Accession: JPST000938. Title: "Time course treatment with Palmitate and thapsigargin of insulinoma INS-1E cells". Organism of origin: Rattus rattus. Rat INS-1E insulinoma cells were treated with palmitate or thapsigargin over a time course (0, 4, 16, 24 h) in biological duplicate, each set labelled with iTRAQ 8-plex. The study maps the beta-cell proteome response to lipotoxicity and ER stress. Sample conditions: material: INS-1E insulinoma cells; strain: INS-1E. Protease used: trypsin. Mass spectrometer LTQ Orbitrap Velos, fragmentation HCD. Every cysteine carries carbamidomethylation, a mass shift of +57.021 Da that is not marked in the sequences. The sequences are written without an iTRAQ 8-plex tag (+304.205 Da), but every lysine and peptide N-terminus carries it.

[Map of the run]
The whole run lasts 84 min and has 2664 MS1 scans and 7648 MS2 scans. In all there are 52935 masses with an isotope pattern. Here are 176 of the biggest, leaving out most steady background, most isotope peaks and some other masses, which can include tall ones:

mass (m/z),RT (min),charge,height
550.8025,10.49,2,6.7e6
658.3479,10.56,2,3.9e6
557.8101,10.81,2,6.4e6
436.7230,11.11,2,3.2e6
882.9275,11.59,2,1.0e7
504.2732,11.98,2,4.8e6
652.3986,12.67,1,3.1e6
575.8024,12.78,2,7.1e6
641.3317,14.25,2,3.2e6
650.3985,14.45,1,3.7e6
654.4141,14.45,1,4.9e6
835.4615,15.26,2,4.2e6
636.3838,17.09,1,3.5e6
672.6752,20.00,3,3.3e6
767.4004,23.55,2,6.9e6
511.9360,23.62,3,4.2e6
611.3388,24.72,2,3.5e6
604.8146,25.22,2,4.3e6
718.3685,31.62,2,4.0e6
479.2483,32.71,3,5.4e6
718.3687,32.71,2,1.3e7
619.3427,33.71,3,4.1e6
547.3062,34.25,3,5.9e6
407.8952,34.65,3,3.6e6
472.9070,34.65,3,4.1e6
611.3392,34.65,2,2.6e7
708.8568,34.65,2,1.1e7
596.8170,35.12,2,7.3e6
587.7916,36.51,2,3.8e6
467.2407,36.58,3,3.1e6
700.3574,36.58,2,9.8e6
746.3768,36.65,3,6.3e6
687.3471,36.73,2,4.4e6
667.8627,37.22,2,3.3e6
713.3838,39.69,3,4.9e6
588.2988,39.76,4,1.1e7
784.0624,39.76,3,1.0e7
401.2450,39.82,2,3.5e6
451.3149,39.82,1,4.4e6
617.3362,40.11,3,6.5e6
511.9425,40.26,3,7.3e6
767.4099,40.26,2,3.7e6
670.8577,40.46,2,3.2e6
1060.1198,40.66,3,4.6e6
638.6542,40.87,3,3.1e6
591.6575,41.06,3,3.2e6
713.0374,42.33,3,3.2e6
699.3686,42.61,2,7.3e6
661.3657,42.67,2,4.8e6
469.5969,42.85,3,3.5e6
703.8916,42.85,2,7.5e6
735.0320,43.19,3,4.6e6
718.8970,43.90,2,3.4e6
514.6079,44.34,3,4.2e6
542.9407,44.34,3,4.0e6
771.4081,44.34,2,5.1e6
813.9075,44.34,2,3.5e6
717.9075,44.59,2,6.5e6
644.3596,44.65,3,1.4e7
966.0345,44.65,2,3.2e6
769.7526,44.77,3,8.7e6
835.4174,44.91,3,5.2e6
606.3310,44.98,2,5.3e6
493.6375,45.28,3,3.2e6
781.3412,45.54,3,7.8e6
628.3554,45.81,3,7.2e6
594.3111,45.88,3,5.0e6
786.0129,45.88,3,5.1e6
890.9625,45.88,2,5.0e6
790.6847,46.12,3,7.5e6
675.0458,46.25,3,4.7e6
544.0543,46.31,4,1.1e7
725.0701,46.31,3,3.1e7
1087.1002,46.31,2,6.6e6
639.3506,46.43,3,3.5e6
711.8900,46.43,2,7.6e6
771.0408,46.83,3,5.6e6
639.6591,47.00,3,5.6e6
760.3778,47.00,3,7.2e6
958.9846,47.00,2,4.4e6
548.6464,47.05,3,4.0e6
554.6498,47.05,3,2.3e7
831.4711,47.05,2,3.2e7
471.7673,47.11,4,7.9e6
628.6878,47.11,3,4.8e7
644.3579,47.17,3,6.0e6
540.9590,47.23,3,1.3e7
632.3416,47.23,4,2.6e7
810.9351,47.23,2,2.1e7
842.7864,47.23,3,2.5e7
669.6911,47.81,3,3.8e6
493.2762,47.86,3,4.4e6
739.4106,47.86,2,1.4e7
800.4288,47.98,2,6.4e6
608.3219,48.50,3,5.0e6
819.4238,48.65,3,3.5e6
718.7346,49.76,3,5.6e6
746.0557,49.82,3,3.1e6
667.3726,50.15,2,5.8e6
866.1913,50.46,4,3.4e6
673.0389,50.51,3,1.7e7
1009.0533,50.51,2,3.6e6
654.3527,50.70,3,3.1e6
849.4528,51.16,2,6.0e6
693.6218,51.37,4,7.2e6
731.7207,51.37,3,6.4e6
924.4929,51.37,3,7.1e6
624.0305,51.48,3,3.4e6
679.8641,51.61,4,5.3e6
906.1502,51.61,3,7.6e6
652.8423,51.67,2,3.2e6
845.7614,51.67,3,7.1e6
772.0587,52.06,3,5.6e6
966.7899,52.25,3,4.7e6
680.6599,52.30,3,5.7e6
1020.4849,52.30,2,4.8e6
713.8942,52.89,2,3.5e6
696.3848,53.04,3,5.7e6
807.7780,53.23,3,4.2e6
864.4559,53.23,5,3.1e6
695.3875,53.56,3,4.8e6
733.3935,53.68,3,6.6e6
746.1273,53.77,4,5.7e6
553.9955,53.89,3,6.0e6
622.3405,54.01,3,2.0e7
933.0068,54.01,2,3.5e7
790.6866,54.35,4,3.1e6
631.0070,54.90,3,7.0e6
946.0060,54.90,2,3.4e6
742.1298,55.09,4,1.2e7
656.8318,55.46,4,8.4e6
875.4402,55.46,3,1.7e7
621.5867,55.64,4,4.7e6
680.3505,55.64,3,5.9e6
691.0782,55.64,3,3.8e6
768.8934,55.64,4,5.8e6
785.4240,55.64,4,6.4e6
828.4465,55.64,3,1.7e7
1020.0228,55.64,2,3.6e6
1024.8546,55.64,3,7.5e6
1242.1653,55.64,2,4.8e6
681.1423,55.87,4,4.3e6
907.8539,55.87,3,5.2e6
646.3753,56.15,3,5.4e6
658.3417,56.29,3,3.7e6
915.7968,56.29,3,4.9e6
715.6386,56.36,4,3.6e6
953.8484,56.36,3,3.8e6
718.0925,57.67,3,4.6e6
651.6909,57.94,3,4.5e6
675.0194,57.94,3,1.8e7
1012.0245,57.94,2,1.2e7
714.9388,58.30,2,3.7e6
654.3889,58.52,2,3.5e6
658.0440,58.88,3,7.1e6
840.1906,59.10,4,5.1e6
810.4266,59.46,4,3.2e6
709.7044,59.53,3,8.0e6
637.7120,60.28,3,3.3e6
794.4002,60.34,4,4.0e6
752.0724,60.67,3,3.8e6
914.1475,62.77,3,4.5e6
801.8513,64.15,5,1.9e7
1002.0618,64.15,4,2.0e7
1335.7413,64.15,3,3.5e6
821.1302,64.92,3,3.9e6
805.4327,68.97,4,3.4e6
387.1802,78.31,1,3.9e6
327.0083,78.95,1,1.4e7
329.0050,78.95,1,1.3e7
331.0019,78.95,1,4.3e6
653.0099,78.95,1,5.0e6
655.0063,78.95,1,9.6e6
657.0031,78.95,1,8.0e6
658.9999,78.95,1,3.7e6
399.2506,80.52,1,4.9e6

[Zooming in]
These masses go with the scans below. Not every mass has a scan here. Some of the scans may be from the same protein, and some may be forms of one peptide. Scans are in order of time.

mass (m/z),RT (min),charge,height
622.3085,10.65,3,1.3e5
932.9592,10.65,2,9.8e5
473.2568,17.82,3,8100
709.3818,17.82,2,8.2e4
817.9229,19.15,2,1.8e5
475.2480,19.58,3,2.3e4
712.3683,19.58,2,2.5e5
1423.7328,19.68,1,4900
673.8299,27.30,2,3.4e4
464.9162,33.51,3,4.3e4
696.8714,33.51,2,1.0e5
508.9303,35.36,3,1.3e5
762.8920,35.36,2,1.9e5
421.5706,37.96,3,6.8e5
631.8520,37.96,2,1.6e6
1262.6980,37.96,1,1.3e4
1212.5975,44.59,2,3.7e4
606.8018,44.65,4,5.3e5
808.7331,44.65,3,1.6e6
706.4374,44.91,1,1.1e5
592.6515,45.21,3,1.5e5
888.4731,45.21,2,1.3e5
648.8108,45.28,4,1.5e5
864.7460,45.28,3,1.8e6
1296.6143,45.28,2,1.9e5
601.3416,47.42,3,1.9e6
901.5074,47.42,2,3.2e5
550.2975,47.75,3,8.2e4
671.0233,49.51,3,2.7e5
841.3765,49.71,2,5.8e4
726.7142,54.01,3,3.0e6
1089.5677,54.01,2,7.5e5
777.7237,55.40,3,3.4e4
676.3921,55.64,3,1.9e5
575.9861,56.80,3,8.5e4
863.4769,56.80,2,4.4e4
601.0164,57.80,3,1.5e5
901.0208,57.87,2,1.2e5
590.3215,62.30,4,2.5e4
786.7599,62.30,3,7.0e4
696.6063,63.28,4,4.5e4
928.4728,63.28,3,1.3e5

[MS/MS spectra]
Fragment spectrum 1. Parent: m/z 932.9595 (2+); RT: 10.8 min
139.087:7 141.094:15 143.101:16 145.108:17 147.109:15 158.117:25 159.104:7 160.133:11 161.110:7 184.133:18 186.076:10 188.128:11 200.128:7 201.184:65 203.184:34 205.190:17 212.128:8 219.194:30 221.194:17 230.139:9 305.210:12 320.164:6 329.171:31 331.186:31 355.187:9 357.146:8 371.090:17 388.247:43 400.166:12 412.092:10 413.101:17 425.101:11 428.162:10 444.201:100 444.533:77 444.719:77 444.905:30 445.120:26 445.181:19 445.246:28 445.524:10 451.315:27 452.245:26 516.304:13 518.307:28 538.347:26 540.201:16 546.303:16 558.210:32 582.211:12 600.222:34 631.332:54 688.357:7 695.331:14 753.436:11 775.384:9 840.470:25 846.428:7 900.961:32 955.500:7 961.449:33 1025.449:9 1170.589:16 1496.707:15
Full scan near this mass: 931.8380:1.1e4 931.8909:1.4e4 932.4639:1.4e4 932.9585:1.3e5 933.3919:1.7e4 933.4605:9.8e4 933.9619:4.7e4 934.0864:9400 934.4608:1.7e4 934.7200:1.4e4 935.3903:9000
Fragment matches:
- y1 +K, 451.315
- y2 +S, 538.347
- y4 +SQ, 753.436
- y5 +S, 840.470
- y6 +D, 955.500
- y9 +GSA, 1170.589
- b1 +M(+15.99), 452.245
- b3 +QD, 695.331
- b7, 1025.449
- b2-CH4SO, 516.304
- b3-CH4SO, 631.332
- b4-CH4SO, 688.357
- b5-CH4SO, 775.384
- b6-CH4SO, 846.428
- b7-CH4SO, 961.449
- precursor-CH4SO++, 900.961
- tag ion, 305.210
Match: M(+15.99)QDGSADSSQSK - strong
From: Plasma membrane calcium-transporting ATPase 2 (Atp2b2, P11506, Rattus norvegicus)

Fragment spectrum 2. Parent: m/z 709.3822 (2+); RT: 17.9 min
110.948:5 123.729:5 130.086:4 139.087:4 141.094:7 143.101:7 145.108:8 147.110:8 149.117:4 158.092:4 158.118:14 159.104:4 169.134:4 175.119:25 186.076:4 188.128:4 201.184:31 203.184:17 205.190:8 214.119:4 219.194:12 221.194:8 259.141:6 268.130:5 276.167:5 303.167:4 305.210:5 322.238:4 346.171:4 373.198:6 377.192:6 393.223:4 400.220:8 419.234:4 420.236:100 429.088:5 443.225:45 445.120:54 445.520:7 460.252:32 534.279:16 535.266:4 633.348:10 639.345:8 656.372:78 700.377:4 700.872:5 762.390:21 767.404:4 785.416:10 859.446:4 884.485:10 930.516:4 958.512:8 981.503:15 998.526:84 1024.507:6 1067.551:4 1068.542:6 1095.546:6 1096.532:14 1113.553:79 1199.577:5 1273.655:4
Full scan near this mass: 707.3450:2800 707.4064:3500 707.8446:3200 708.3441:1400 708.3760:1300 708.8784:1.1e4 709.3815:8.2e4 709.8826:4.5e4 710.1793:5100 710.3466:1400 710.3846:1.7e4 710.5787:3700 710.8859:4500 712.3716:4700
Fragment matches:
- y1 +R, 175.119
- y2 +T, 276.167
- y4 +PS, 460.252
- y6 +PV, 656.372
- y7 +E, 785.416
- y8 +V, 884.485
- y9 +N, 998.526
- b1 +N(+0.98), 420.236
- b2 +N, 534.279
- b3 +V, 633.348
- b4 +E, 762.390
- b5 +P, 859.446
- b6 +V, 958.512
- y1-NH3, 158.092
- y2-NH3, 259.141
- y3-NH3, 346.171
- y4-NH3, 443.225
- y6-NH3, 639.345
- y7-H2O, 767.404
- y9-NH3, 981.503
- a6, 930.516
- precursor-H2O++, 700.377
- precursor-NH3++, 700.872
- internal-NV, 214.119
- tag ion, 305.210
Match: N(+0.98)NVEPVPSTR - very strong
From: Villin-1 (Vil1, A6JVU7, Rattus norvegicus)

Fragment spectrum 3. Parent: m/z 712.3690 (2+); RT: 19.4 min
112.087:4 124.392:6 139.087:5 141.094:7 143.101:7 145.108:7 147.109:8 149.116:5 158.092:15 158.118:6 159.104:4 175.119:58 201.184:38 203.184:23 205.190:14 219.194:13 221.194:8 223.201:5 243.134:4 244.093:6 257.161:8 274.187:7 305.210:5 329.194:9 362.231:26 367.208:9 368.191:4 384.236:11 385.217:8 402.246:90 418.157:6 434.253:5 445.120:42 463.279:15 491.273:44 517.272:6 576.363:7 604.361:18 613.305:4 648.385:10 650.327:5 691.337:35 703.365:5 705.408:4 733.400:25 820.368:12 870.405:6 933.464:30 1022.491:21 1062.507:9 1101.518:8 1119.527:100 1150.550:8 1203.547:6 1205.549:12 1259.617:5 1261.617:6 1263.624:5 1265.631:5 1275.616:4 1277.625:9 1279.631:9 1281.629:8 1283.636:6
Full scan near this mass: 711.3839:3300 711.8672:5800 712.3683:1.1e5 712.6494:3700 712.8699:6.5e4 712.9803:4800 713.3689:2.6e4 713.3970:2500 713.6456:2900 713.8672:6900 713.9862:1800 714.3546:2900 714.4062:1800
Fragment matches:
- y1 +R, 175.119
- y2 +V, 274.187
- y3 +Q, 402.246
- y4 +D, 517.272
- y6 +SS, 691.337
- y8 +LE, 933.464
- y9 +E, 1062.507
- b1 +G, 362.231
- b2 +E, 491.273
- b3 +L, 604.361
- b4 +E, 733.400
- b7 +SSD, 1022.491
- b8 +Q, 1150.550
- y1-NH3, 158.092
- y2-NH3, 257.161
- y3-H2O, 384.236
- y3-NH3, 385.217
- a2, 463.279
- a3, 576.363
- a4, 705.408
- precursor-H2O++, 703.365
- internal-EL, 243.134
- internal-DQ, 244.093
- internal-SSDQ, 418.157
- immonium R-NH3, 112.087
- tag ion, 305.210
Match: GELESSDQVR - very strong
From: Ribosome-binding protein 1 (Rrbp1, F1M853, Rattus norvegicus)

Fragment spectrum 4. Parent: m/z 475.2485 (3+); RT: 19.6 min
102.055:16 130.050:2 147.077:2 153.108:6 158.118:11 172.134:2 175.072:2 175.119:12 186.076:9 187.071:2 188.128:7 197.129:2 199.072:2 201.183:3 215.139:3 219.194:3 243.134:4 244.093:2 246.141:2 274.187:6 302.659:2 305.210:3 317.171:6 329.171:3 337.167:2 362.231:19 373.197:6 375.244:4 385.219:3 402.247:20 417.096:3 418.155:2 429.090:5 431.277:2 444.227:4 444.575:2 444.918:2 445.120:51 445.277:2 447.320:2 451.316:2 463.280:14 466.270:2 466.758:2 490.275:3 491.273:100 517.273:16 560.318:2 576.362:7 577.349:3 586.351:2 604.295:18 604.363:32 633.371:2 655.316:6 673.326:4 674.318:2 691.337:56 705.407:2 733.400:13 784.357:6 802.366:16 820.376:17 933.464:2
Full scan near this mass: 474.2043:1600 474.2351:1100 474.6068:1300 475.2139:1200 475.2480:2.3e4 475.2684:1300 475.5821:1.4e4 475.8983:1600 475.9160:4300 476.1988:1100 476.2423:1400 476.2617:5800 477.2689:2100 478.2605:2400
Same neutral mass as scan 3, in a different charge state and at about the same time. Recurring here: scan 3's b3, b4, y1, y2, y3, y4, y6 and y8.
Fragment matches:
- y1 +R, 175.119
- y2 +V, 274.187
- y3 +Q, 402.247
- y4 +D, 517.273
- y5 +S, 604.295
- y5++, 302.659
- y6 +S, 691.337
- y7 +E, 820.376
- y8 +L, 933.464
- b1 +G, 362.231
- b2 +E, 491.273
- b3 +L, 604.363
- b4 +E, 733.400
- y3-NH3, 385.219
- y6-H2O, 673.326
- y6-NH3, 674.318
- y6-H2O++, 337.167
- y7-H2O, 802.366
- b3-H2O, 586.351
- a2, 463.280
- a3, 576.362
- a4, 705.407
- internal-SS-CO, 147.077
- internal-SS, 175.072
- internal-EL-CO, 215.139
- internal-EL, 243.134
- internal-DQ, 244.093
- internal-SSDQ, 418.155
- immonium E, 102.055
- tag ion, 305.210
Match: GELESSDQVR - very strong
From: Ribosome-binding protein 1 (Rrbp1, F1M853, Rattus norvegicus)

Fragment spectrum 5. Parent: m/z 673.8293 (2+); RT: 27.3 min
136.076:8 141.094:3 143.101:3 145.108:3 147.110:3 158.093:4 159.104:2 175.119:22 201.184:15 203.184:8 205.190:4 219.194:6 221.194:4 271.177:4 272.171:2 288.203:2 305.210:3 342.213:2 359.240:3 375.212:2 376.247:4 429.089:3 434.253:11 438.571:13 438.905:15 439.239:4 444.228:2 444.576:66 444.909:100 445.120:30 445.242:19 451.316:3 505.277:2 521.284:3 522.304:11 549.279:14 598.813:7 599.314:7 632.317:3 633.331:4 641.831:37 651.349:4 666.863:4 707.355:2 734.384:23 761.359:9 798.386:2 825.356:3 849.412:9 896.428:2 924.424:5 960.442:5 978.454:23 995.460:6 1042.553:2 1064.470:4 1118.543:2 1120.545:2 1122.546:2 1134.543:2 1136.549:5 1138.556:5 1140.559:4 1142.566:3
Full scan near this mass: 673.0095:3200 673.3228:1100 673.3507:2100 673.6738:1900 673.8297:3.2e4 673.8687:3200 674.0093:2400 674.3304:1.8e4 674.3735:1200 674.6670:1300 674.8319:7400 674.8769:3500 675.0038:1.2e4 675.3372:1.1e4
Fragment matches:
- y1 +R, 175.119
- y2 +L, 288.203
- y3 +A, 359.240
- y4 +Y, 522.304
- y5 +E, 651.349
- y6 +M(+15.99), 798.386
- b1 +E, 434.253
- b2 +D, 549.279
- b4 +M(+15.99)E, 825.356
- y1-NH3, 158.093
- y2-NH3, 271.177
- y3-NH3, 342.213
- y4-NH3, 505.277
- y5-H2O, 633.331
- y6-CH4SO, 734.384
- y7-CH4SO, 849.412
- b3-CH4SO, 632.317
- b4-CH4SO, 761.359
- b5-CH4SO, 924.424
- b6-CH4SO, 995.460
- a2, 521.284
- precursor-CH4SO++, 641.831
- immonium Y, 136.076
- tag ion, 305.210
Match: EDM(+15.99)EYALR - very strong
From: Serine/arginine-rich splicing factor 9 (Srsf9, Q5PPI1, Rattus norvegicus)

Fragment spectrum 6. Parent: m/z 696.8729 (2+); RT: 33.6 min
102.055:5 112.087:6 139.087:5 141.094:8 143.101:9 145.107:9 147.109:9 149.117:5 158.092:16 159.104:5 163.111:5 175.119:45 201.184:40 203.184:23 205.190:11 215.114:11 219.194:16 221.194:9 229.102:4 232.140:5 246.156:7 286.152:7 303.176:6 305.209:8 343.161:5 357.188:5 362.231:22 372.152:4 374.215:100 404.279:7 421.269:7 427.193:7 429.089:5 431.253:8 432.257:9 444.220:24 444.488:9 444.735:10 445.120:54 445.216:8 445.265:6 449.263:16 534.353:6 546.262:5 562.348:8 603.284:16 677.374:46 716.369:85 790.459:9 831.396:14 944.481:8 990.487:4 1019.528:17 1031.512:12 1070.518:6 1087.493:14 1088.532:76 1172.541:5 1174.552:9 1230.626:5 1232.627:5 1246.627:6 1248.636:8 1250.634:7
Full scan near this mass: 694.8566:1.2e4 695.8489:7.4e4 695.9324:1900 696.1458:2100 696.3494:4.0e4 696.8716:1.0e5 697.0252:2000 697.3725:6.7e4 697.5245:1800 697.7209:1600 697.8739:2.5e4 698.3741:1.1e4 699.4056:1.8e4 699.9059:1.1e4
Fragment matches:
- y1 +R, 175.119
- y2 +G, 232.140
- y3 +A, 303.176
- y4 +A, 374.215
- y6 +GD, 546.262
- y7 +G, 603.284
- y8 +L, 716.369
- y9 +D, 831.396
- y10 +L, 944.481
- y11 +S, 1031.512
- b1 +G, 362.231
- b2 +S, 449.263
- b3 +L, 562.348
- b4 +D, 677.374
- b5 +L, 790.459
- b8 +GGD, 1019.528
- y1-NH3, 158.092
- y2-NH3, 215.114
- y3-NH3, 286.152
- y4-NH3, 357.188
- b2-H2O, 431.253
- a2, 421.269
- a3, 534.353
- internal-DLGG, 343.161
- immonium R-NH3, 112.087
- tag ion, 305.209
Match: GSLDLGGDAAGR - very strong
From: Heterogeneous nuclear ribonucleoprotein U (Hnrnpu, Q6IMY8, Rattus norvegicus)

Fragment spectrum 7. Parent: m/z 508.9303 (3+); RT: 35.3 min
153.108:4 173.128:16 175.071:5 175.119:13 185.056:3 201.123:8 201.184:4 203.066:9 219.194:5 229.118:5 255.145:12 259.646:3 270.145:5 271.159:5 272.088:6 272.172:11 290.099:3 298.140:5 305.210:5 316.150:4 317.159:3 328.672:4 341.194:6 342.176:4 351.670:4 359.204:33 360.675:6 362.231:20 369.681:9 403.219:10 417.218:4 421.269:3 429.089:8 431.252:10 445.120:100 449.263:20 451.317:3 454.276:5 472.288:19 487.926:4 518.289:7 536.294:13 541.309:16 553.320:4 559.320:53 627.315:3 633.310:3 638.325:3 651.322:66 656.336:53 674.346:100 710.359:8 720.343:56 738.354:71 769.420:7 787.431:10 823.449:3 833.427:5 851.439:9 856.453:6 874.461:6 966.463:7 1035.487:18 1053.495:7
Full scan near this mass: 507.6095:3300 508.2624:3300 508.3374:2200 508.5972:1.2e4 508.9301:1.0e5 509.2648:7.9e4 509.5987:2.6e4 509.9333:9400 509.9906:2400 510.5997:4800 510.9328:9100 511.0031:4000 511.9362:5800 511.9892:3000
Fragment matches:
- y1 +R, 175.119
- y2 +P, 272.172
- y3 +S, 359.204
- y4 +L, 472.288
- y5 +S, 559.320
- y6 +D, 674.346
- y7 +L, 787.431
- y8 +S, 874.461
- b1 +G, 362.231
- b2 +S, 449.263
- b3 +S, 536.294
- b4 +D, 651.322
- b5 +S, 738.354
- b6 +L, 851.439
- b7 +D, 966.463
- b8 +S, 1053.495
- y2-NH3, 255.145
- y3-H2O, 341.194
- y3-NH3, 342.176
- y4-H2O, 454.276
- y5-H2O, 541.309
- y5-H2O++, 271.159
- y6-H2O, 656.336
- y6-H2O++, 328.672
- y7-H2O, 769.420
- y8-H2O, 856.453
- b2-H2O, 431.252
- b3-H2O, 518.289
- b4-H2O, 633.310
- b5-H2O, 720.343
- b6-H2O, 833.427
- b8-H2O, 1035.487
- a2, 421.269
- a5, 710.359
- a6, 823.449
- internal-SL-CO, 173.128
- internal-SS, 175.071
- internal-SD-H2O, 185.056
- internal-SL, 201.123
- internal-SD, 203.066
- internal-LD, 229.118
- internal-SSD-H2O, 272.088
- internal-SSD, 290.099
- internal-DSL-H2O, 298.140
- internal-DSL, 316.150
- tag ion, 305.210
Match: GSSDSLDSLSPR - very strong
From: Neurabin-1 (Ppp1r9a, O35867, Rattus norvegicus)

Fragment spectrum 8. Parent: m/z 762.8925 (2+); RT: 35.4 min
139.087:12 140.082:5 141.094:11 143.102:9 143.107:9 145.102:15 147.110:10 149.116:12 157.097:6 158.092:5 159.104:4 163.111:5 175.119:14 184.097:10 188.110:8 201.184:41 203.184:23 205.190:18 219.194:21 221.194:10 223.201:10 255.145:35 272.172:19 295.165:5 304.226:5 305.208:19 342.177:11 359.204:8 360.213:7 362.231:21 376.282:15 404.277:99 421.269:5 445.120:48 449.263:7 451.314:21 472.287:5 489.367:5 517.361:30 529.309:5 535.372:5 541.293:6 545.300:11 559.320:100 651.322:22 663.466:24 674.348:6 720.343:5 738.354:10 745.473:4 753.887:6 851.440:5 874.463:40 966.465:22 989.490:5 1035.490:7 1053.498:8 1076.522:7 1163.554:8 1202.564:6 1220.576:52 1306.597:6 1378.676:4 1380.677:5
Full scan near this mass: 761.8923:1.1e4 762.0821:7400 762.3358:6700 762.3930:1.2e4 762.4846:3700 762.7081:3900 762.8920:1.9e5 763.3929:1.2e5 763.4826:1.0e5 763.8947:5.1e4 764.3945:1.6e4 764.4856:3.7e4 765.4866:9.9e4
Same neutral mass as scan 7, at another charge and at about the same time. Recurring here: scan 7's b8, y1, y2, y3, y4, y5, y6 and y8.
Fragment matches:
- y1 +R, 175.119
- y2 +P, 272.172
- y3 +S, 359.204
- y4 +L, 472.287
- y5 +S, 559.320
- y6 +D, 674.348
- y8 +SL, 874.463
- y9 +D, 989.490
- y10 +S, 1076.522
- y11 +S, 1163.554
- b1 +G, 362.231
- b2 +S, 449.263
- b4 +SD, 651.322
- b5 +S, 738.354
- b6 +L, 851.440
- b7 +D, 966.465
- b8 +S, 1053.498
- y1-NH3, 158.092
- y2-NH3, 255.145
- y3-NH3, 342.177
- b5-H2O, 720.343
- b8-H2O, 1035.490
- a2, 421.269
- precursor-H2O++, 753.887
- tag ion, 305.208
Match: GSSDSLDSLSPR - very strong
From: Neurabin-1 (Ppp1r9a, O35867, Rattus norvegicus)

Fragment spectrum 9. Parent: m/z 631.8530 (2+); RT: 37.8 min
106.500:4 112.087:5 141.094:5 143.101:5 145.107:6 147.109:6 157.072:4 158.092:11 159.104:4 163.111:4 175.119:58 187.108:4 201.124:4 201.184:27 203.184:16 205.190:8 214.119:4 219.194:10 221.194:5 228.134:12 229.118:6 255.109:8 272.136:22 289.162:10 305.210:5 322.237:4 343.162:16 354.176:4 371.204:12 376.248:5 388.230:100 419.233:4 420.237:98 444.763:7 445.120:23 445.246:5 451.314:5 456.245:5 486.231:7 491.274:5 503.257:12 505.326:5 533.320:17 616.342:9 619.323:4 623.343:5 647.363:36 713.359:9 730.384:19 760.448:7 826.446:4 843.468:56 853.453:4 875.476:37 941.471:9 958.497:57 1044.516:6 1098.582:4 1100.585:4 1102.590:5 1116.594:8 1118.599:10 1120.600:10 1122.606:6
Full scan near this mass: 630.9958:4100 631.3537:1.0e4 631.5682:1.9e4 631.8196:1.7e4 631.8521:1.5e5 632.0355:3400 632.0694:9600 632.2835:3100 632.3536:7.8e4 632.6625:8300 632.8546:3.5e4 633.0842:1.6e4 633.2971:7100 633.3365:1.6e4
Fragment matches:
- y1 +R, 175.119
- y2 +N, 289.162
- y3 +V, 388.230
- y4 +D, 503.257
- y5 +L, 616.342
- y6 +N, 730.384
- y7 +I, 843.468
- b1 +D, 420.237
- b2 +I, 533.320
- b3 +N, 647.363
- b4 +L, 760.448
- b5 +D, 875.476
- y1-NH3, 158.092
- y2-NH3, 272.136
- y3-NH3, 371.204
- y4-NH3, 486.231
- y6-NH3, 713.359
- y7-NH3, 826.446
- a2, 505.326
- precursor-NH3++, 623.343
- internal-LD-CO, 201.124
- internal-VN, 214.119
- internal-IN, 228.134
- internal-LD, 229.118
- internal-NLD, 343.162
- internal-INLD, 456.245
- immonium R-NH3, 112.087
- tag ion, 305.210
Match: DINLDVNR - very strong
From: Valine--tRNA ligase (Vars1, A0ABK0LQZ9, Rattus norvegicus)

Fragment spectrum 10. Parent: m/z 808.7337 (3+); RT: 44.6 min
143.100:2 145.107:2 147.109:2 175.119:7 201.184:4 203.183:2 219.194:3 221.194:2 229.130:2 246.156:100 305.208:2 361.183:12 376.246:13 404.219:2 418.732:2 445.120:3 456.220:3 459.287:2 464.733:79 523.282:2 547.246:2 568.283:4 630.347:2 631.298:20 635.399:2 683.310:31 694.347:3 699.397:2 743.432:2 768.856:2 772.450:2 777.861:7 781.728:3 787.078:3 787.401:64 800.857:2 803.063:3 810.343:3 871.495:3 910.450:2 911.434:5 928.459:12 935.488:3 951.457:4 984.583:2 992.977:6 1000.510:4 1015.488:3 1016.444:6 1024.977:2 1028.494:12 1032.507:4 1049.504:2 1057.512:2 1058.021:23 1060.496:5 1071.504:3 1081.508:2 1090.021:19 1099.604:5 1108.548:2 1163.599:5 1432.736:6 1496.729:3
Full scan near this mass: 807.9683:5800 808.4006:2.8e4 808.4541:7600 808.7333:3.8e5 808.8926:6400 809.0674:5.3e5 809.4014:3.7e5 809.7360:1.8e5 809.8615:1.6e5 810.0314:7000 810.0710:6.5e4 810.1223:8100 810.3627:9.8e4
Fragment matches:
- y1 +R, 175.119
- y2 +A, 246.156
- y3 +D, 361.183
- y5 +AD, 547.246
- y8 +PQR, 928.459
- y8++, 464.733
- y11++ +FAD, 631.298
- y17++, 951.457
- y18++ +M(+15.99), 1024.977
- b1 +A, 376.246
- b2 +M(+15.99), 523.282
- b4 +GN, 694.347
- b6 +LQ, 935.488
- b8 +ID, 1163.599
- b11 +FAD, 1496.729
- b16++, 1032.507
- b17++ +D, 1090.021
- y2-NH3, 229.130
- y8-H2O, 910.450
- y8-NH3, 911.434
- y8-NH3++, 456.220
- y18-CH4SO++, 992.977
- b2-CH4SO, 459.287
- b4-CH4SO, 630.347
- b5-CH4SO, 743.432
- b6-CH4SO, 871.495
- b7-CH4SO, 984.583
- b8-CH4SO, 1099.604
- b11-CH4SO, 1432.736
- b17-NH3++, 1081.508
- precursor-CH4SO+++, 787.401
- precursor-NH3+++, 803.063
- internal-PQRAD, 568.283
- internal-PQRADD, 683.310
- tag ion, 305.208
Match: AM(+15.99)GNLQIDFADPQRADDAR - very strong
From: Guanine nucleotide-binding protein G(i) subunit alpha-2 (Gnai2, P04897, Rattus norvegicus)

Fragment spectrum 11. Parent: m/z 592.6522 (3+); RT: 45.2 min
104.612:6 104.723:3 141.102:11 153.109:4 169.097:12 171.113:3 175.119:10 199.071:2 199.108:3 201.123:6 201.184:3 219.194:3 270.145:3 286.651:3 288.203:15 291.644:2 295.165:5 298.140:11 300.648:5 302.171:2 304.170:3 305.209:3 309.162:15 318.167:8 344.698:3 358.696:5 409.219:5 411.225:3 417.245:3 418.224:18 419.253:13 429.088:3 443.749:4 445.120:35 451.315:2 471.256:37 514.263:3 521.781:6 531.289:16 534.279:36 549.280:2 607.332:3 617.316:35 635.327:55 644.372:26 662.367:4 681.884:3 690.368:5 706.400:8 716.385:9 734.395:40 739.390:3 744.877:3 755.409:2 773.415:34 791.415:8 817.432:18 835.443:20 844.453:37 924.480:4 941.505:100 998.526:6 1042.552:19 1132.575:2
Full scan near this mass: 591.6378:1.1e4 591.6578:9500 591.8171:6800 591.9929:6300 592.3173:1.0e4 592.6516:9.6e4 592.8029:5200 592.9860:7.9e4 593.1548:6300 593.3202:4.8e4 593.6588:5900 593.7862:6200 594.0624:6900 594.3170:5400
Fragment matches:
- y1 +R, 175.119
- y2 +L, 288.203
- y3 +E, 417.245
- y4 +N, 531.289
- y5 +L, 644.372
- y6 +E, 773.415
- y7 +A, 844.453
- y8 +P, 941.505
- y8++, 471.256
- y9 +T, 1042.552
- y9++, 521.781
- b1 +N, 419.253
- b2 +D, 534.279
- b3 +T, 635.327
- b4 +V, 734.395
- b5 +T, 835.443
- b8 +PAE, 1132.575
- y4-NH3, 514.263
- y6-H2O, 755.409
- y8-NH3, 924.480
- b3-H2O, 617.316
- b4-H2O, 716.385
- b5-H2O, 817.432
- a3, 607.332
- a4, 706.400
- internal-PA-CO, 141.102
- internal-PA, 169.097
- internal-TP-CO, 171.113
- internal-TP, 199.108
- internal-TV, 201.123
- internal-TPA, 270.145
- internal-PAE, 298.140
- internal-TVT, 302.171
- internal-PAEL, 411.225
- tag ion, 305.209
Match: NDTVTPAELNELR - very strong
From: Phosphatidylinositol 4-kinase alpha (Pi4ka, O08662, Rattus norvegicus)

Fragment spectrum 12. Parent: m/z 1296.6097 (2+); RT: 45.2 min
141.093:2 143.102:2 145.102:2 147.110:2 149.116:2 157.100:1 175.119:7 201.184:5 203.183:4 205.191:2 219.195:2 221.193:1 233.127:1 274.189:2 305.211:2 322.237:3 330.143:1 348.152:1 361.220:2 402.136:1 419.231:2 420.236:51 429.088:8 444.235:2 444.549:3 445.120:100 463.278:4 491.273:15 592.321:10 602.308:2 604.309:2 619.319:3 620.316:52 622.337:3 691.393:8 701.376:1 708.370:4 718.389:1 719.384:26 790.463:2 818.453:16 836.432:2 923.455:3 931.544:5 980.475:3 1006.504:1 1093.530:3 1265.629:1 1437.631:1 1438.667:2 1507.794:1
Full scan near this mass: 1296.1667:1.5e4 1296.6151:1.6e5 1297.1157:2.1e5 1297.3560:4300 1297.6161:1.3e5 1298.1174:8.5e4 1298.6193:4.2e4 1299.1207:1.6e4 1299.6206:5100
Fragment matches:
- y1 +R, 175.119
- y2 +V, 274.189
- y3 +S, 361.220
- y6 +SPY, 708.370
- y7 +Q, 836.432
- y8 +S, 923.455
- b1 +D, 420.236
- b2 +A, 491.273
- b3 +E, 620.316
- b4 +V, 719.384
- b5 +V, 818.453
- b6 +L, 931.544
- y5-NH3, 604.309
- y9-CH4SO, 1006.504
- y10-CH4SO, 1093.530
- b3-H2O, 602.308
- b4-H2O, 701.376
- a2, 463.278
- a3, 592.321
- a4, 691.393
- a5, 790.463
- internal-SPY-H2O, 330.143
- internal-SPY, 348.152
- tag ion, 305.211
Match: DAEVVLCGGTESM(+15.99)SQSPYSVR - very strong
From: 3-ketoacyl-CoA thiolase, mitochondrial (Acaa2, P13437, Rattus norvegicus)

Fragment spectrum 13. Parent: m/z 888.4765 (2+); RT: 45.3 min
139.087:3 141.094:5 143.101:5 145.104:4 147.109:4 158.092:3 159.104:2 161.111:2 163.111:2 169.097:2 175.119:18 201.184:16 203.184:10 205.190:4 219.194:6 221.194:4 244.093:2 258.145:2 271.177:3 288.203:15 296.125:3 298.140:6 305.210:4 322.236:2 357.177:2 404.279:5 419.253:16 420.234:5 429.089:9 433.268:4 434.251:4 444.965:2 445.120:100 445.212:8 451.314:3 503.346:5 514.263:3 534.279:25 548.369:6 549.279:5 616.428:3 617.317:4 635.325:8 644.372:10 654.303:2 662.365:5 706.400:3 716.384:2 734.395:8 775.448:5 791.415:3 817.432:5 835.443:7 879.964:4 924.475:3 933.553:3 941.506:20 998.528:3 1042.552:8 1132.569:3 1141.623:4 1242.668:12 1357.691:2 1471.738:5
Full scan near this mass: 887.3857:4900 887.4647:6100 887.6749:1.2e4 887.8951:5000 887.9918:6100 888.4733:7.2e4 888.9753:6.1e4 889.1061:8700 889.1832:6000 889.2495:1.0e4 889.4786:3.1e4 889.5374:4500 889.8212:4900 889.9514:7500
The same neutral mass as scan 11, in a different charge state and at about the same time. Recurring here: that scan's b4, b5, b8, y1, y2, y5, y8 and y9.
Fragment matches:
- y1 +R, 175.119
- y2 +L, 288.203
- y5 +LNE, 644.372
- y8 +PAE, 941.506
- y9 +T, 1042.552
- y10 +V, 1141.623
- y11 +T, 1242.668
- y12 +D, 1357.691
- b1 +N, 419.253
- b2 +D, 534.279
- b3 +T, 635.325
- b4 +V, 734.395
- b5 +T, 835.443
- b8 +PAE, 1132.569
- y1-NH3, 158.092
- y2-NH3, 271.177
- y4-NH3, 514.263
- y8-NH3, 924.475
- b3-H2O, 617.317
- b4-H2O, 716.384
- b5-H2O, 817.432
- b11-NH3, 1471.738
- a4, 706.400
- precursor-NH3++, 879.964
- internal-PA, 169.097
- internal-NE, 244.093
- internal-PAE, 298.140
- internal-ELN, 357.177
- internal-PAELNE, 654.303
- tag ion, 305.210
Match: NDTVTPAELNELR - very strong
From: Phosphatidylinositol 4-kinase alpha (Pi4ka, O08662, Rattus norvegicus)

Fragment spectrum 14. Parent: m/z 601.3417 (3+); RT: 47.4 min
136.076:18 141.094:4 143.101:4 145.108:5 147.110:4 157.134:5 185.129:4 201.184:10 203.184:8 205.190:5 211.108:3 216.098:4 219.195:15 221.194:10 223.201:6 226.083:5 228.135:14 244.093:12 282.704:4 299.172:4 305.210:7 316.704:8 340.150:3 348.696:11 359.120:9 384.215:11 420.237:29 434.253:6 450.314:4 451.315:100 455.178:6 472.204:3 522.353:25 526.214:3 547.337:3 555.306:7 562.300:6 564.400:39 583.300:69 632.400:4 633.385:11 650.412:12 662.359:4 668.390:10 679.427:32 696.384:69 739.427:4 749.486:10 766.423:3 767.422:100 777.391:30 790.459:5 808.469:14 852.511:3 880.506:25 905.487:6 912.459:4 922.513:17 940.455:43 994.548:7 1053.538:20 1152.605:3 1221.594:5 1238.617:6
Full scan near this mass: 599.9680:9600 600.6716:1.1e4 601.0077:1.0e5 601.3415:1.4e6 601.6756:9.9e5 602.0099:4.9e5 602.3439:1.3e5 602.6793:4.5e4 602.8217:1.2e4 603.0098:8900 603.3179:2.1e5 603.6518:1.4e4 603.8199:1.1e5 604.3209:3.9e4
Fragment matches:
- y1 +K, 451.315
- y2 +L, 564.400
- y2++, 282.704
- y3 +D, 679.427
- y4 +E, 808.469
- y5 +N, 922.513
- b1 +D, 420.237
- b2 +Y, 583.300
- b3 +I, 696.384
- b4 +A, 767.422
- b5 +L, 880.506
- b6 +N, 994.548
- b8 +ED, 1238.617
- y4-H2O, 790.459
- y5-NH3, 905.487
- b8-NH3, 1221.594
- a2, 555.306
- a3, 668.390
- a4, 739.427
- a5, 852.511
- internal-IA-CO, 157.134
- internal-IA, 185.129
- internal-NE-CO, 216.098
- internal-NE-H2O, 226.083
- internal-LN, 228.135
- internal-NE, 244.093
- internal-ALN, 299.172
- internal-NED, 359.120
- internal-LNED, 472.204
- immonium Y, 136.076
- tag ion, 305.210
Match: DYIALNEDLK - moderate; alternatively DYLALNEDLK - very weak
The sequence fits with Ile and with Leu.
From: Class I histocompatibility antigen, Non-RT1.A alpha-1 chain (RT1-Aw2, P15978, Rattus norvegicus) (or a close relative)

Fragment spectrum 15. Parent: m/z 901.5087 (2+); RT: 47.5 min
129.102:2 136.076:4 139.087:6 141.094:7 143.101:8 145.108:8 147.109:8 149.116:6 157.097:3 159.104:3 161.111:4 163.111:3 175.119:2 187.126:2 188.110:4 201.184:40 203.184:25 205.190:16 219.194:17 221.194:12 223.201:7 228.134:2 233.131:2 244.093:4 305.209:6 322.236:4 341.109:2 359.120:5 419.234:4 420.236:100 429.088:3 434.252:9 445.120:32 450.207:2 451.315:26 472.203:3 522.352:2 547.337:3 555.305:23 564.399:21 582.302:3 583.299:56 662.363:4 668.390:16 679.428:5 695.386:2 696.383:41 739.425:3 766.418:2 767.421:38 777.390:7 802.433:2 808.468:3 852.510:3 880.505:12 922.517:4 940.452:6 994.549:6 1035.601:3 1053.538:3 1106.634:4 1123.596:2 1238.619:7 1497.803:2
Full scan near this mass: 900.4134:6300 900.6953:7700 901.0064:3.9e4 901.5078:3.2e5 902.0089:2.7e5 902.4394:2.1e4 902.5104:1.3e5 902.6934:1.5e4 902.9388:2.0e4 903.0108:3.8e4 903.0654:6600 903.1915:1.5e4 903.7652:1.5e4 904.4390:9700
Fragment matches:
- y1 +K, 451.315
- y2 +L, 564.399
- y3 +D, 679.428
- y4 +E, 808.468
- y5 +N, 922.517
- y6 +L, 1035.601
- y7 +A, 1106.634
- b1 +D, 420.236
- b2 +Y, 583.299
- b3 +I, 696.383
- b4 +A, 767.421
- b5 +L, 880.505
- b6 +N, 994.549
- b7 +E, 1123.596
- b8 +D, 1238.619
- a2, 555.305
- a3, 668.390
- a4, 739.425
- a5, 852.510
- internal-LN, 228.134
- internal-NE, 244.093
- internal-NED-H2O, 341.109
- internal-NED, 359.120
- internal-LNED, 472.203
- immonium Y, 136.076
- tag ion, 305.209
Match: DYIALNEDLK - moderate; alternatively DYLALNEDLK - very weak
The sequence fits with Ile and with Leu.
From: Class I histocompatibility antigen, Non-RT1.A alpha-1 chain (RT1-Aw2, P15978, Rattus norvegicus) (or a close relative)

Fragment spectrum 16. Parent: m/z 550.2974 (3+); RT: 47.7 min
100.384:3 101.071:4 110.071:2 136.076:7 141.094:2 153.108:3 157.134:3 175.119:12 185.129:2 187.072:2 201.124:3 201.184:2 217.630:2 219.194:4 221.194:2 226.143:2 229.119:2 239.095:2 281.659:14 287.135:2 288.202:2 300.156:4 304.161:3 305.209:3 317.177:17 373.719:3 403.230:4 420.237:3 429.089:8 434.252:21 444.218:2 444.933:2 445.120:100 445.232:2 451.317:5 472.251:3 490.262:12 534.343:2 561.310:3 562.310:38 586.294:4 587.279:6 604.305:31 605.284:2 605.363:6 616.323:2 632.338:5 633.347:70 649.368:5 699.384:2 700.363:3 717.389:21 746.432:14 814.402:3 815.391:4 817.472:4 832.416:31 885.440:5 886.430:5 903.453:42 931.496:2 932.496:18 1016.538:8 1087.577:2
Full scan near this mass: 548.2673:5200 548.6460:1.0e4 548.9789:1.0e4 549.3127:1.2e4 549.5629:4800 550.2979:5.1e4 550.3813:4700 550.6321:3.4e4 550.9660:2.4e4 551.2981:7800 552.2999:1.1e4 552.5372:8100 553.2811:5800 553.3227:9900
Fragment matches:
- y1 +R, 175.119
- y2 +E, 304.161
- y3 +V, 403.230
- y4 +S, 490.262
- y5 +N, 604.305
- y6 +L, 717.389
- y7 +D, 832.416
- y8 +A, 903.453
- y9 +L, 1016.538
- y10 +A, 1087.577
- b1 +E, 434.252
- b2 +Q, 562.310
- b3 +A, 633.347
- b4 +L, 746.432
- b5 +A, 817.472
- b6 +D, 932.496
- y2-NH3, 287.135
- y4-H2O, 472.251
- y5-H2O, 586.294
- y5-NH3, 587.279
- y6-H2O, 699.384
- y6-NH3, 700.363
- y7-H2O, 814.402
- y7-NH3, 815.391
- y8-H2O, 885.440
- y8-NH3, 886.430
- b3-NH3, 616.323
- internal-AL-CO, 157.134
- internal-AL, 185.129
- internal-AD, 187.072
- internal-DL-CO, 201.124
- internal-DL, 229.119
- internal-LAD, 300.156
- immonium Q, 101.071
- tag ion, 305.209
Match: EQALADLNSVER - very strong
From: Transforming, acidic coiled-coil containing protein 1 (Tacc1, A0ABK0LGK2, Rattus norvegicus)

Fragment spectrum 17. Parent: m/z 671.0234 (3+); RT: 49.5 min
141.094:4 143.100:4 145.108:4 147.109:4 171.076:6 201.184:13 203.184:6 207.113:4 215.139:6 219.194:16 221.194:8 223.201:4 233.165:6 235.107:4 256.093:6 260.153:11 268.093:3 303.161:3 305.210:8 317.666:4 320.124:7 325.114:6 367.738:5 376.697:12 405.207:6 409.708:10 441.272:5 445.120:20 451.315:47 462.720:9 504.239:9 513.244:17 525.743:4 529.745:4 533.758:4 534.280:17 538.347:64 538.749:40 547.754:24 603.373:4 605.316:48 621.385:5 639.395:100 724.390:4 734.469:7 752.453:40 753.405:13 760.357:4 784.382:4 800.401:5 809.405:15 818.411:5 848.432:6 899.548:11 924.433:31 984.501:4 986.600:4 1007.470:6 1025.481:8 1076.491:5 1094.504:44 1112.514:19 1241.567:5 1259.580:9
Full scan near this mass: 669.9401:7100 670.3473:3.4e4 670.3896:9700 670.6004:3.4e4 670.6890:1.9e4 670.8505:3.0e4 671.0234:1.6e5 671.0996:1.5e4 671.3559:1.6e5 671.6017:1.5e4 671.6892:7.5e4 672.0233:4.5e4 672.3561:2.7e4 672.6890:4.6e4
Fragment matches:
- y1 +K, 451.315
- y2 +S, 538.347
- y3 +T, 639.395
- y5 +FL, 899.548
- b3 +GGD, 534.280
- b4 +A, 605.316
- b6 +FG, 809.405
- b7 +D, 924.433
- b8 +T, 1025.481
- b9 +S, 1112.514
- b10 +F, 1259.580
- y3-H2O, 621.385
- y4-H2O, 734.469
- y4-H2O++, 367.738
- y5-H2O++, 441.272
- b8-H2O, 1007.470
- b9-H2O, 1094.504
- b10-H2O, 1241.567
- internal-SF-CO, 207.113
- internal-LT, 215.139
- internal-SF, 235.107
- internal-FGD, 320.124
- tag ion, 305.210
Match: GGDAFGDTSFLTSK - very strong
From: CDC42 effector protein (Rho GTPase binding) 4 (Predicted), isoform CRA_a (Cdc42ep4, A0A8I5Y758, Rattus norvegicus)

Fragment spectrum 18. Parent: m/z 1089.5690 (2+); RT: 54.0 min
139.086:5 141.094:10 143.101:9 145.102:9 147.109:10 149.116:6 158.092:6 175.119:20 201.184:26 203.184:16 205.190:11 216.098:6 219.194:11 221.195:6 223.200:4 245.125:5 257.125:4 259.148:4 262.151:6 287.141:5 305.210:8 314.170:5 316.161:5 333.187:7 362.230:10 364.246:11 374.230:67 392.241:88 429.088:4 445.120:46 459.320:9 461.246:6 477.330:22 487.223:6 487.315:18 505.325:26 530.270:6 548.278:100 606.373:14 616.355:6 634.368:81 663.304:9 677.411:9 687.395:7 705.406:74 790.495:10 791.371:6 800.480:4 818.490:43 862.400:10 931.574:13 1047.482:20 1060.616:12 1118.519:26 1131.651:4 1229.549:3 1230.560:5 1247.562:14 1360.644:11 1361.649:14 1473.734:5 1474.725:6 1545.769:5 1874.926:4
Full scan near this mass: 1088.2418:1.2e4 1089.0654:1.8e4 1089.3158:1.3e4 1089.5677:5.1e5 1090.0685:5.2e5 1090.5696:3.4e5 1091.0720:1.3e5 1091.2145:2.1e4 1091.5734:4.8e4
Fragment matches:
- y1 +R, 175.119
- y2 +S, 262.151
- y3 +A, 333.187
- y4 +Q, 461.246
- y5 +S, 548.278
- y6 +D, 663.304
- y7 +Q, 791.371
- y8 +A, 862.400
- y10 +GQ, 1047.482
- y11 +A, 1118.519
- y12 +E, 1247.562
- y13 +L, 1360.644
- y14 +L, 1473.734
- b1 +S, 392.241
- b2 +I, 505.325
- b3 +E, 634.368
- b4 +A, 705.406
- b5 +L, 818.490
- b6 +L, 931.574
- b7 +E, 1060.616
- b8 +A, 1131.651
- y1-NH3, 158.092
- y2-NH3, 245.125
- y3-NH3, 316.161
- y5-H2O, 530.270
- y9-NH3++, 487.223
- y12-H2O, 1229.549
- b2-H2O, 487.315
- b3-H2O, 616.355
- b4-H2O, 687.395
- b5-H2O, 800.480
- a1, 364.246
- a2, 477.330
- a3, 606.373
- a4, 677.411
- a5, 790.495
- internal-SQ, 216.098
- internal-AGQ, 257.125
- internal-IEA, 314.170
- tag ion, 305.210
- y12-H2O isotope, 1230.560
- y13 isotope, 1361.649
- y14 isotope, 1474.725
Match: SIEALLEAGQAQDSQASR - very strong
From: Ribosome-binding protein 1 (Rrbp1, F1M853, Rattus norvegicus)

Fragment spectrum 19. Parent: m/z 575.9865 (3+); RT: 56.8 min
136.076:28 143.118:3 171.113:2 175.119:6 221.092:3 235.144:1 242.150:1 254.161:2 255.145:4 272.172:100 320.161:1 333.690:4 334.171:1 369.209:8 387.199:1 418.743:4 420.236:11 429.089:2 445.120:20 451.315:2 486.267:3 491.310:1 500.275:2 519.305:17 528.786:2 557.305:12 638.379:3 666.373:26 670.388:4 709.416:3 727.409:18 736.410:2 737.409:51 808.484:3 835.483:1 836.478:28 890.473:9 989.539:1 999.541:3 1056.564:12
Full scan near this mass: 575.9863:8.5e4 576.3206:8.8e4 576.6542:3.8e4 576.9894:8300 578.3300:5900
Fragment matches:
- y1 +R, 175.119
- y2 +P, 272.172
- y3 +D, 387.199
- y4 +V, 486.267
- y5 +A, 557.305
- y6 +I, 670.388
- y7 +G, 727.409
- y8 +Y, 890.473
- y9 +V, 989.539
- b1 +D, 420.236
- b2 +V, 519.305
- b3 +F, 666.373
- b4 +A, 737.409
- b5 +V, 836.478
- b6 +Y, 999.541
- b7 +G, 1056.564
- y2-H2O, 254.161
- y2-NH3, 255.145
- a2, 491.310
- a3, 638.379
- a4, 709.416
- a5, 808.484
- internal-AV-CO, 143.118
- internal-AV, 171.113
- internal-YG, 221.092
- internal-GIA, 242.150
- internal-VYG, 320.161
- internal-AVY, 334.171
- immonium Y, 136.076
Match: DVFAVYGIAVDPR - very strong
From: DNA-directed RNA polymerase I subunit RPA1 (Polr1a, O54889, Rattus norvegicus)

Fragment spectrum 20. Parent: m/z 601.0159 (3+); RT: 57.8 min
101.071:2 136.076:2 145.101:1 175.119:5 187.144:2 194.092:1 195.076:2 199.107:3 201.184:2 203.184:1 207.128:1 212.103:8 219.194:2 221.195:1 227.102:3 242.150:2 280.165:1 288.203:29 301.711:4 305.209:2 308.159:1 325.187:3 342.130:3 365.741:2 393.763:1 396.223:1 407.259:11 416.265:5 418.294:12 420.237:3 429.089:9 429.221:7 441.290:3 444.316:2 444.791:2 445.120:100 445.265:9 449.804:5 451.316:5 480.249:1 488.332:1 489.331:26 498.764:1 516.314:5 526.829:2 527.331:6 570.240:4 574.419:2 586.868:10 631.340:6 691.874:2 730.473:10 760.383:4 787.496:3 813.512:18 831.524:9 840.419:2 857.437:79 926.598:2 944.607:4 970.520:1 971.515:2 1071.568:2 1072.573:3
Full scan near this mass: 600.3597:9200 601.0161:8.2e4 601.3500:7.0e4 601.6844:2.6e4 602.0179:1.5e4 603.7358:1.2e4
Fragment matches:
- y1 +R, 175.119
- y2 +L, 288.203
- y4 +LD, 516.314
- y5 +D, 631.340
- y6 +E, 760.383
- y7 +P, 857.437
- y7++, 429.221
- y8 +I, 970.520
- y9 +T, 1071.568
- b1 +L, 418.294
- b2 +A, 489.331
- b4 +LQ, 730.473
- b5 +T, 831.524
- b6 +I, 944.607
- b5-H2O, 813.512
- b6-H2O, 926.598
- a3, 574.419
- internal-PE-CO, 199.107
- internal-PE, 227.102
- internal-LQ, 242.150
- internal-PED, 342.130
- internal-PEDLD, 570.240
- immonium Q, 101.071
- tag ion, 305.209
- y8 isotope, 971.515
Match: LALQTIPEDLDLR - very strong
From: Poly(A) polymerase (Papola, A0A8I6A6U9, Rattus norvegicus)

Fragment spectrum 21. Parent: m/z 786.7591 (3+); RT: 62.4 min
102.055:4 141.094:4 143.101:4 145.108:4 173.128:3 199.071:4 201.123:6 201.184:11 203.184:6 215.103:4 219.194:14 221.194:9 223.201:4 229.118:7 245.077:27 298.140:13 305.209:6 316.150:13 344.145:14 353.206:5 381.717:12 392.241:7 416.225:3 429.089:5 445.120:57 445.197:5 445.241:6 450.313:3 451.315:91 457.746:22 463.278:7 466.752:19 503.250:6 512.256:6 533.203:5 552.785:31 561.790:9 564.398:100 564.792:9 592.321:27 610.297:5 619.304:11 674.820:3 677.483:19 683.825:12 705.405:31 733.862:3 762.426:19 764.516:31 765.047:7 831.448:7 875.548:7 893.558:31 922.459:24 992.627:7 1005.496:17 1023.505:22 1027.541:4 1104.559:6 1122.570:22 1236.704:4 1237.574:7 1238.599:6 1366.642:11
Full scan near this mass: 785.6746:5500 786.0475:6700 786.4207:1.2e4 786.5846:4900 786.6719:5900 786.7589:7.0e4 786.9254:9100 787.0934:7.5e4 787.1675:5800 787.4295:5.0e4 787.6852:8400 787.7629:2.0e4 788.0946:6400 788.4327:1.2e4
Fragment matches:
- y1 +K, 451.315
- y2 +I, 564.398
- y3 +L, 677.483
- y4 +S, 764.516
- y5 +E, 893.558
- y6 +V, 992.627
- y8 +DE, 1236.704
- b1 +S, 392.241
- b2 +A, 463.278
- b3 +E, 592.321
- b4 +L, 705.405
- b5 +G, 762.426
- b6 +C, 922.459
- b7 +T, 1023.505
- b8 +V, 1122.570
- b10 +DE, 1366.642
- y5-H2O, 875.548
- b7-H2O, 1005.496
- b8-H2O, 1104.559
- internal-TV-CO, 173.128
- internal-TV, 201.123
- internal-VD, 215.103
- internal-EV, 229.118
- internal-DE, 245.077
- internal-TVD-H2O, 298.140
- internal-TVD, 316.150
- internal-VDE, 344.145
- internal-TVDE, 445.197
- immonium E, 102.055
- tag ion, 305.209
Match: SAELGCTVDEVESLIK - very strong
From: Spectrin beta chain, non-erythrocytic 2 (Sptbn2, Q9QWN8, Rattus norvegicus)

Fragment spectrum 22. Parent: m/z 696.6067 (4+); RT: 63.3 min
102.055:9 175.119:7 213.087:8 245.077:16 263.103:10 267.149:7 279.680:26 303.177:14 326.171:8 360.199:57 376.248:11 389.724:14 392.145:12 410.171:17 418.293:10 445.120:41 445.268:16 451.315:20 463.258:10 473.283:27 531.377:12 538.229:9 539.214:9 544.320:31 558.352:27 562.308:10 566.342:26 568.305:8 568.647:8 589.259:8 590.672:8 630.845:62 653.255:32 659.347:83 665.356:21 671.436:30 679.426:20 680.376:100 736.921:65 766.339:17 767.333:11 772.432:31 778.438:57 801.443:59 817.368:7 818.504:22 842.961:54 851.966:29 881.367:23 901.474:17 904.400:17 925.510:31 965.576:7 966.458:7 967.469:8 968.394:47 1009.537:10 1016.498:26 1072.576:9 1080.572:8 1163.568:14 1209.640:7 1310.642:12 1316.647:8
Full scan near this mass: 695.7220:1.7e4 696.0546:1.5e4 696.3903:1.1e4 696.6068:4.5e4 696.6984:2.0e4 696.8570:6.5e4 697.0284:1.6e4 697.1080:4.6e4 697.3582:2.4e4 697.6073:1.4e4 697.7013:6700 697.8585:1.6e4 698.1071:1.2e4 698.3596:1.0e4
Fragment matches:
- y1 +R, 175.119
- y4 +EM(+15.99)S, 538.229
- y5 +D, 653.255
- y6 +I, 766.339
- y7 +D, 881.367
- y8 +S, 968.394
- b1 +L, 418.293
- b9++, 630.845
- b10++ +V, 680.376
- b11++ +L, 736.921
- b12++ +E, 801.443
- b13++ +T, 851.966
- b16++ +LSD, 1009.537
- y5-CH4SO, 589.259
- y7-CH4SO, 817.368
- y8-CH4SO, 904.400
- b13-H2O++, 842.961
- immonium E, 102.055
- y6 isotope, 767.333
Match: LSRGQAVEDVLETLSDIDEM(+15.99)SR - very strong
From: Integrator complex subunit 1 (Ints1, F1M8D7, Rattus norvegicus)

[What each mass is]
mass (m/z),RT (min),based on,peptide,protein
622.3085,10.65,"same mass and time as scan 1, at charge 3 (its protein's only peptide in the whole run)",M(+15.99)QDGSADSSQSK,Atp2b2 (rests on one peptide)
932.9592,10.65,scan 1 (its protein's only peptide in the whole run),M(+15.99)QDGSADSSQSK,Atp2b2 (rests on one peptide)
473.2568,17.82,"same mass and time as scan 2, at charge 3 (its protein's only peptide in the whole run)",N(+0.98)NVEPVPSTR,Vil1 (rests on one peptide)
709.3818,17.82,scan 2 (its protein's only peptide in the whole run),N(+0.98)NVEPVPSTR,Vil1 (rests on one peptide)
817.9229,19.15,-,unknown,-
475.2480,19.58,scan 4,GELESSDQVR,Rrbp1
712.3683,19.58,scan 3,GELESSDQVR,Rrbp1
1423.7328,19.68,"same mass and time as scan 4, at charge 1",GELESSDQVR,Rrbp1
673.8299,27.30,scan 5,EDM(+15.99)EYALR,Srsf9
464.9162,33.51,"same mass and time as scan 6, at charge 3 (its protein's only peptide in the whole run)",GSLDLGGDAAGR,Hnrnpu (rests on one peptide)
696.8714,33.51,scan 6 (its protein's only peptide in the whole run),GSLDLGGDAAGR,Hnrnpu (rests on one peptide)
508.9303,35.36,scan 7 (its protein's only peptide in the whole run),GSSDSLDSLSPR,Ppp1r9a (rests on one peptide)
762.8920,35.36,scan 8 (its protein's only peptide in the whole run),GSSDSLDSLSPR,Ppp1r9a (rests on one peptide)
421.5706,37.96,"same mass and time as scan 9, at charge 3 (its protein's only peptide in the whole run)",DINLDVNR,Vars1 (rests on one peptide)
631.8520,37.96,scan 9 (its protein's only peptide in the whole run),DINLDVNR,Vars1 (rests on one peptide)
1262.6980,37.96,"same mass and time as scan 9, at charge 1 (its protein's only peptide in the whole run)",DINLDVNR,Vars1 (rests on one peptide)
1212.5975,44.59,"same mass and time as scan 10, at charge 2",AM(+15.99)GNLQIDFADPQRADDAR,Gnai2
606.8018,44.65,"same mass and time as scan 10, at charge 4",AM(+15.99)GNLQIDFADPQRADDAR,Gnai2
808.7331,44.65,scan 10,AM(+15.99)GNLQIDFADPQRADDAR,Gnai2
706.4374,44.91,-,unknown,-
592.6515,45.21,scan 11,NDTVTPAELNELR,Pi4ka
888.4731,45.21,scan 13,NDTVTPAELNELR,Pi4ka
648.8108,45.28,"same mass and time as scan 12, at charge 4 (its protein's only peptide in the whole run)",DAEVVLCGGTESM(+15.99)SQSPYSVR,Acaa2 (rests on one peptide)
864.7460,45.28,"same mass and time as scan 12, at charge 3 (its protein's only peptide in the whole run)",DAEVVLCGGTESM(+15.99)SQSPYSVR,Acaa2 (rests on one peptide)
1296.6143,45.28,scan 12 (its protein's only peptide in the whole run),DAEVVLCGGTESM(+15.99)SQSPYSVR,Acaa2 (rests on one peptide)
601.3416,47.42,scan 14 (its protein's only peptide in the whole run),DYIALNEDLK (I or L uncertain),RT1-Aw2 (or a close relative) (rests on one peptide)
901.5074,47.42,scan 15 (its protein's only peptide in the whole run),DYIALNEDLK (I or L uncertain),RT1-Aw2 (or a close relative) (rests on one peptide)
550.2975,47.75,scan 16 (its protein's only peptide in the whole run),EQALADLNSVER,Tacc1 (rests on one peptide)
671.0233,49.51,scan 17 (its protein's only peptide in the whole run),GGDAFGDTSFLTSK,Cdc42ep4 (rests on one peptide)
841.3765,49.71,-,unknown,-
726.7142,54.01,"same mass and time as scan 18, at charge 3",SIEALLEAGQAQDSQASR,Rrbp1
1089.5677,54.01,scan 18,SIEALLEAGQAQDSQASR,Rrbp1
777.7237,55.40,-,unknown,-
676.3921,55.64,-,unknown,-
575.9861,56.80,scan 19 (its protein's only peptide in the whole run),DVFAVYGIAVDPR,Polr1a (rests on one peptide)
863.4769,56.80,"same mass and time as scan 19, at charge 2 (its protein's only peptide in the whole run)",DVFAVYGIAVDPR,Polr1a (rests on one peptide)
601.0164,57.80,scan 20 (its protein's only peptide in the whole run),LALQTIPEDLDLR,Papola (rests on one peptide)
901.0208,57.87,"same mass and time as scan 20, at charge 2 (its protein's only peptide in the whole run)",LALQTIPEDLDLR,Papola (rests on one peptide)
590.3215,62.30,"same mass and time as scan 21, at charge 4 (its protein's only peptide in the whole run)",SAELGCTVDEVESLIK,Sptbn2 (rests on one peptide)
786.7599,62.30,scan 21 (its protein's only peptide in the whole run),SAELGCTVDEVESLIK,Sptbn2 (rests on one peptide)
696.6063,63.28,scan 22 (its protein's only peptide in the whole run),LSRGQAVEDVLETLSDIDEM(+15.99)SR,Ints1 (rests on one peptide)
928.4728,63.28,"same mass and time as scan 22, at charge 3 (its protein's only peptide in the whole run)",LSRGQAVEDVLETLSDIDEM(+15.99)SR,Ints1 (rests on one peptide)

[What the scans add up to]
- Scans 3, 4 and 18: 2 peptides of Ribosome-binding protein 1 (Rrbp1, F1M853, Rattus norvegicus). These scans cover residues 1009-1026 and 1233-1242 of its 1453 residues.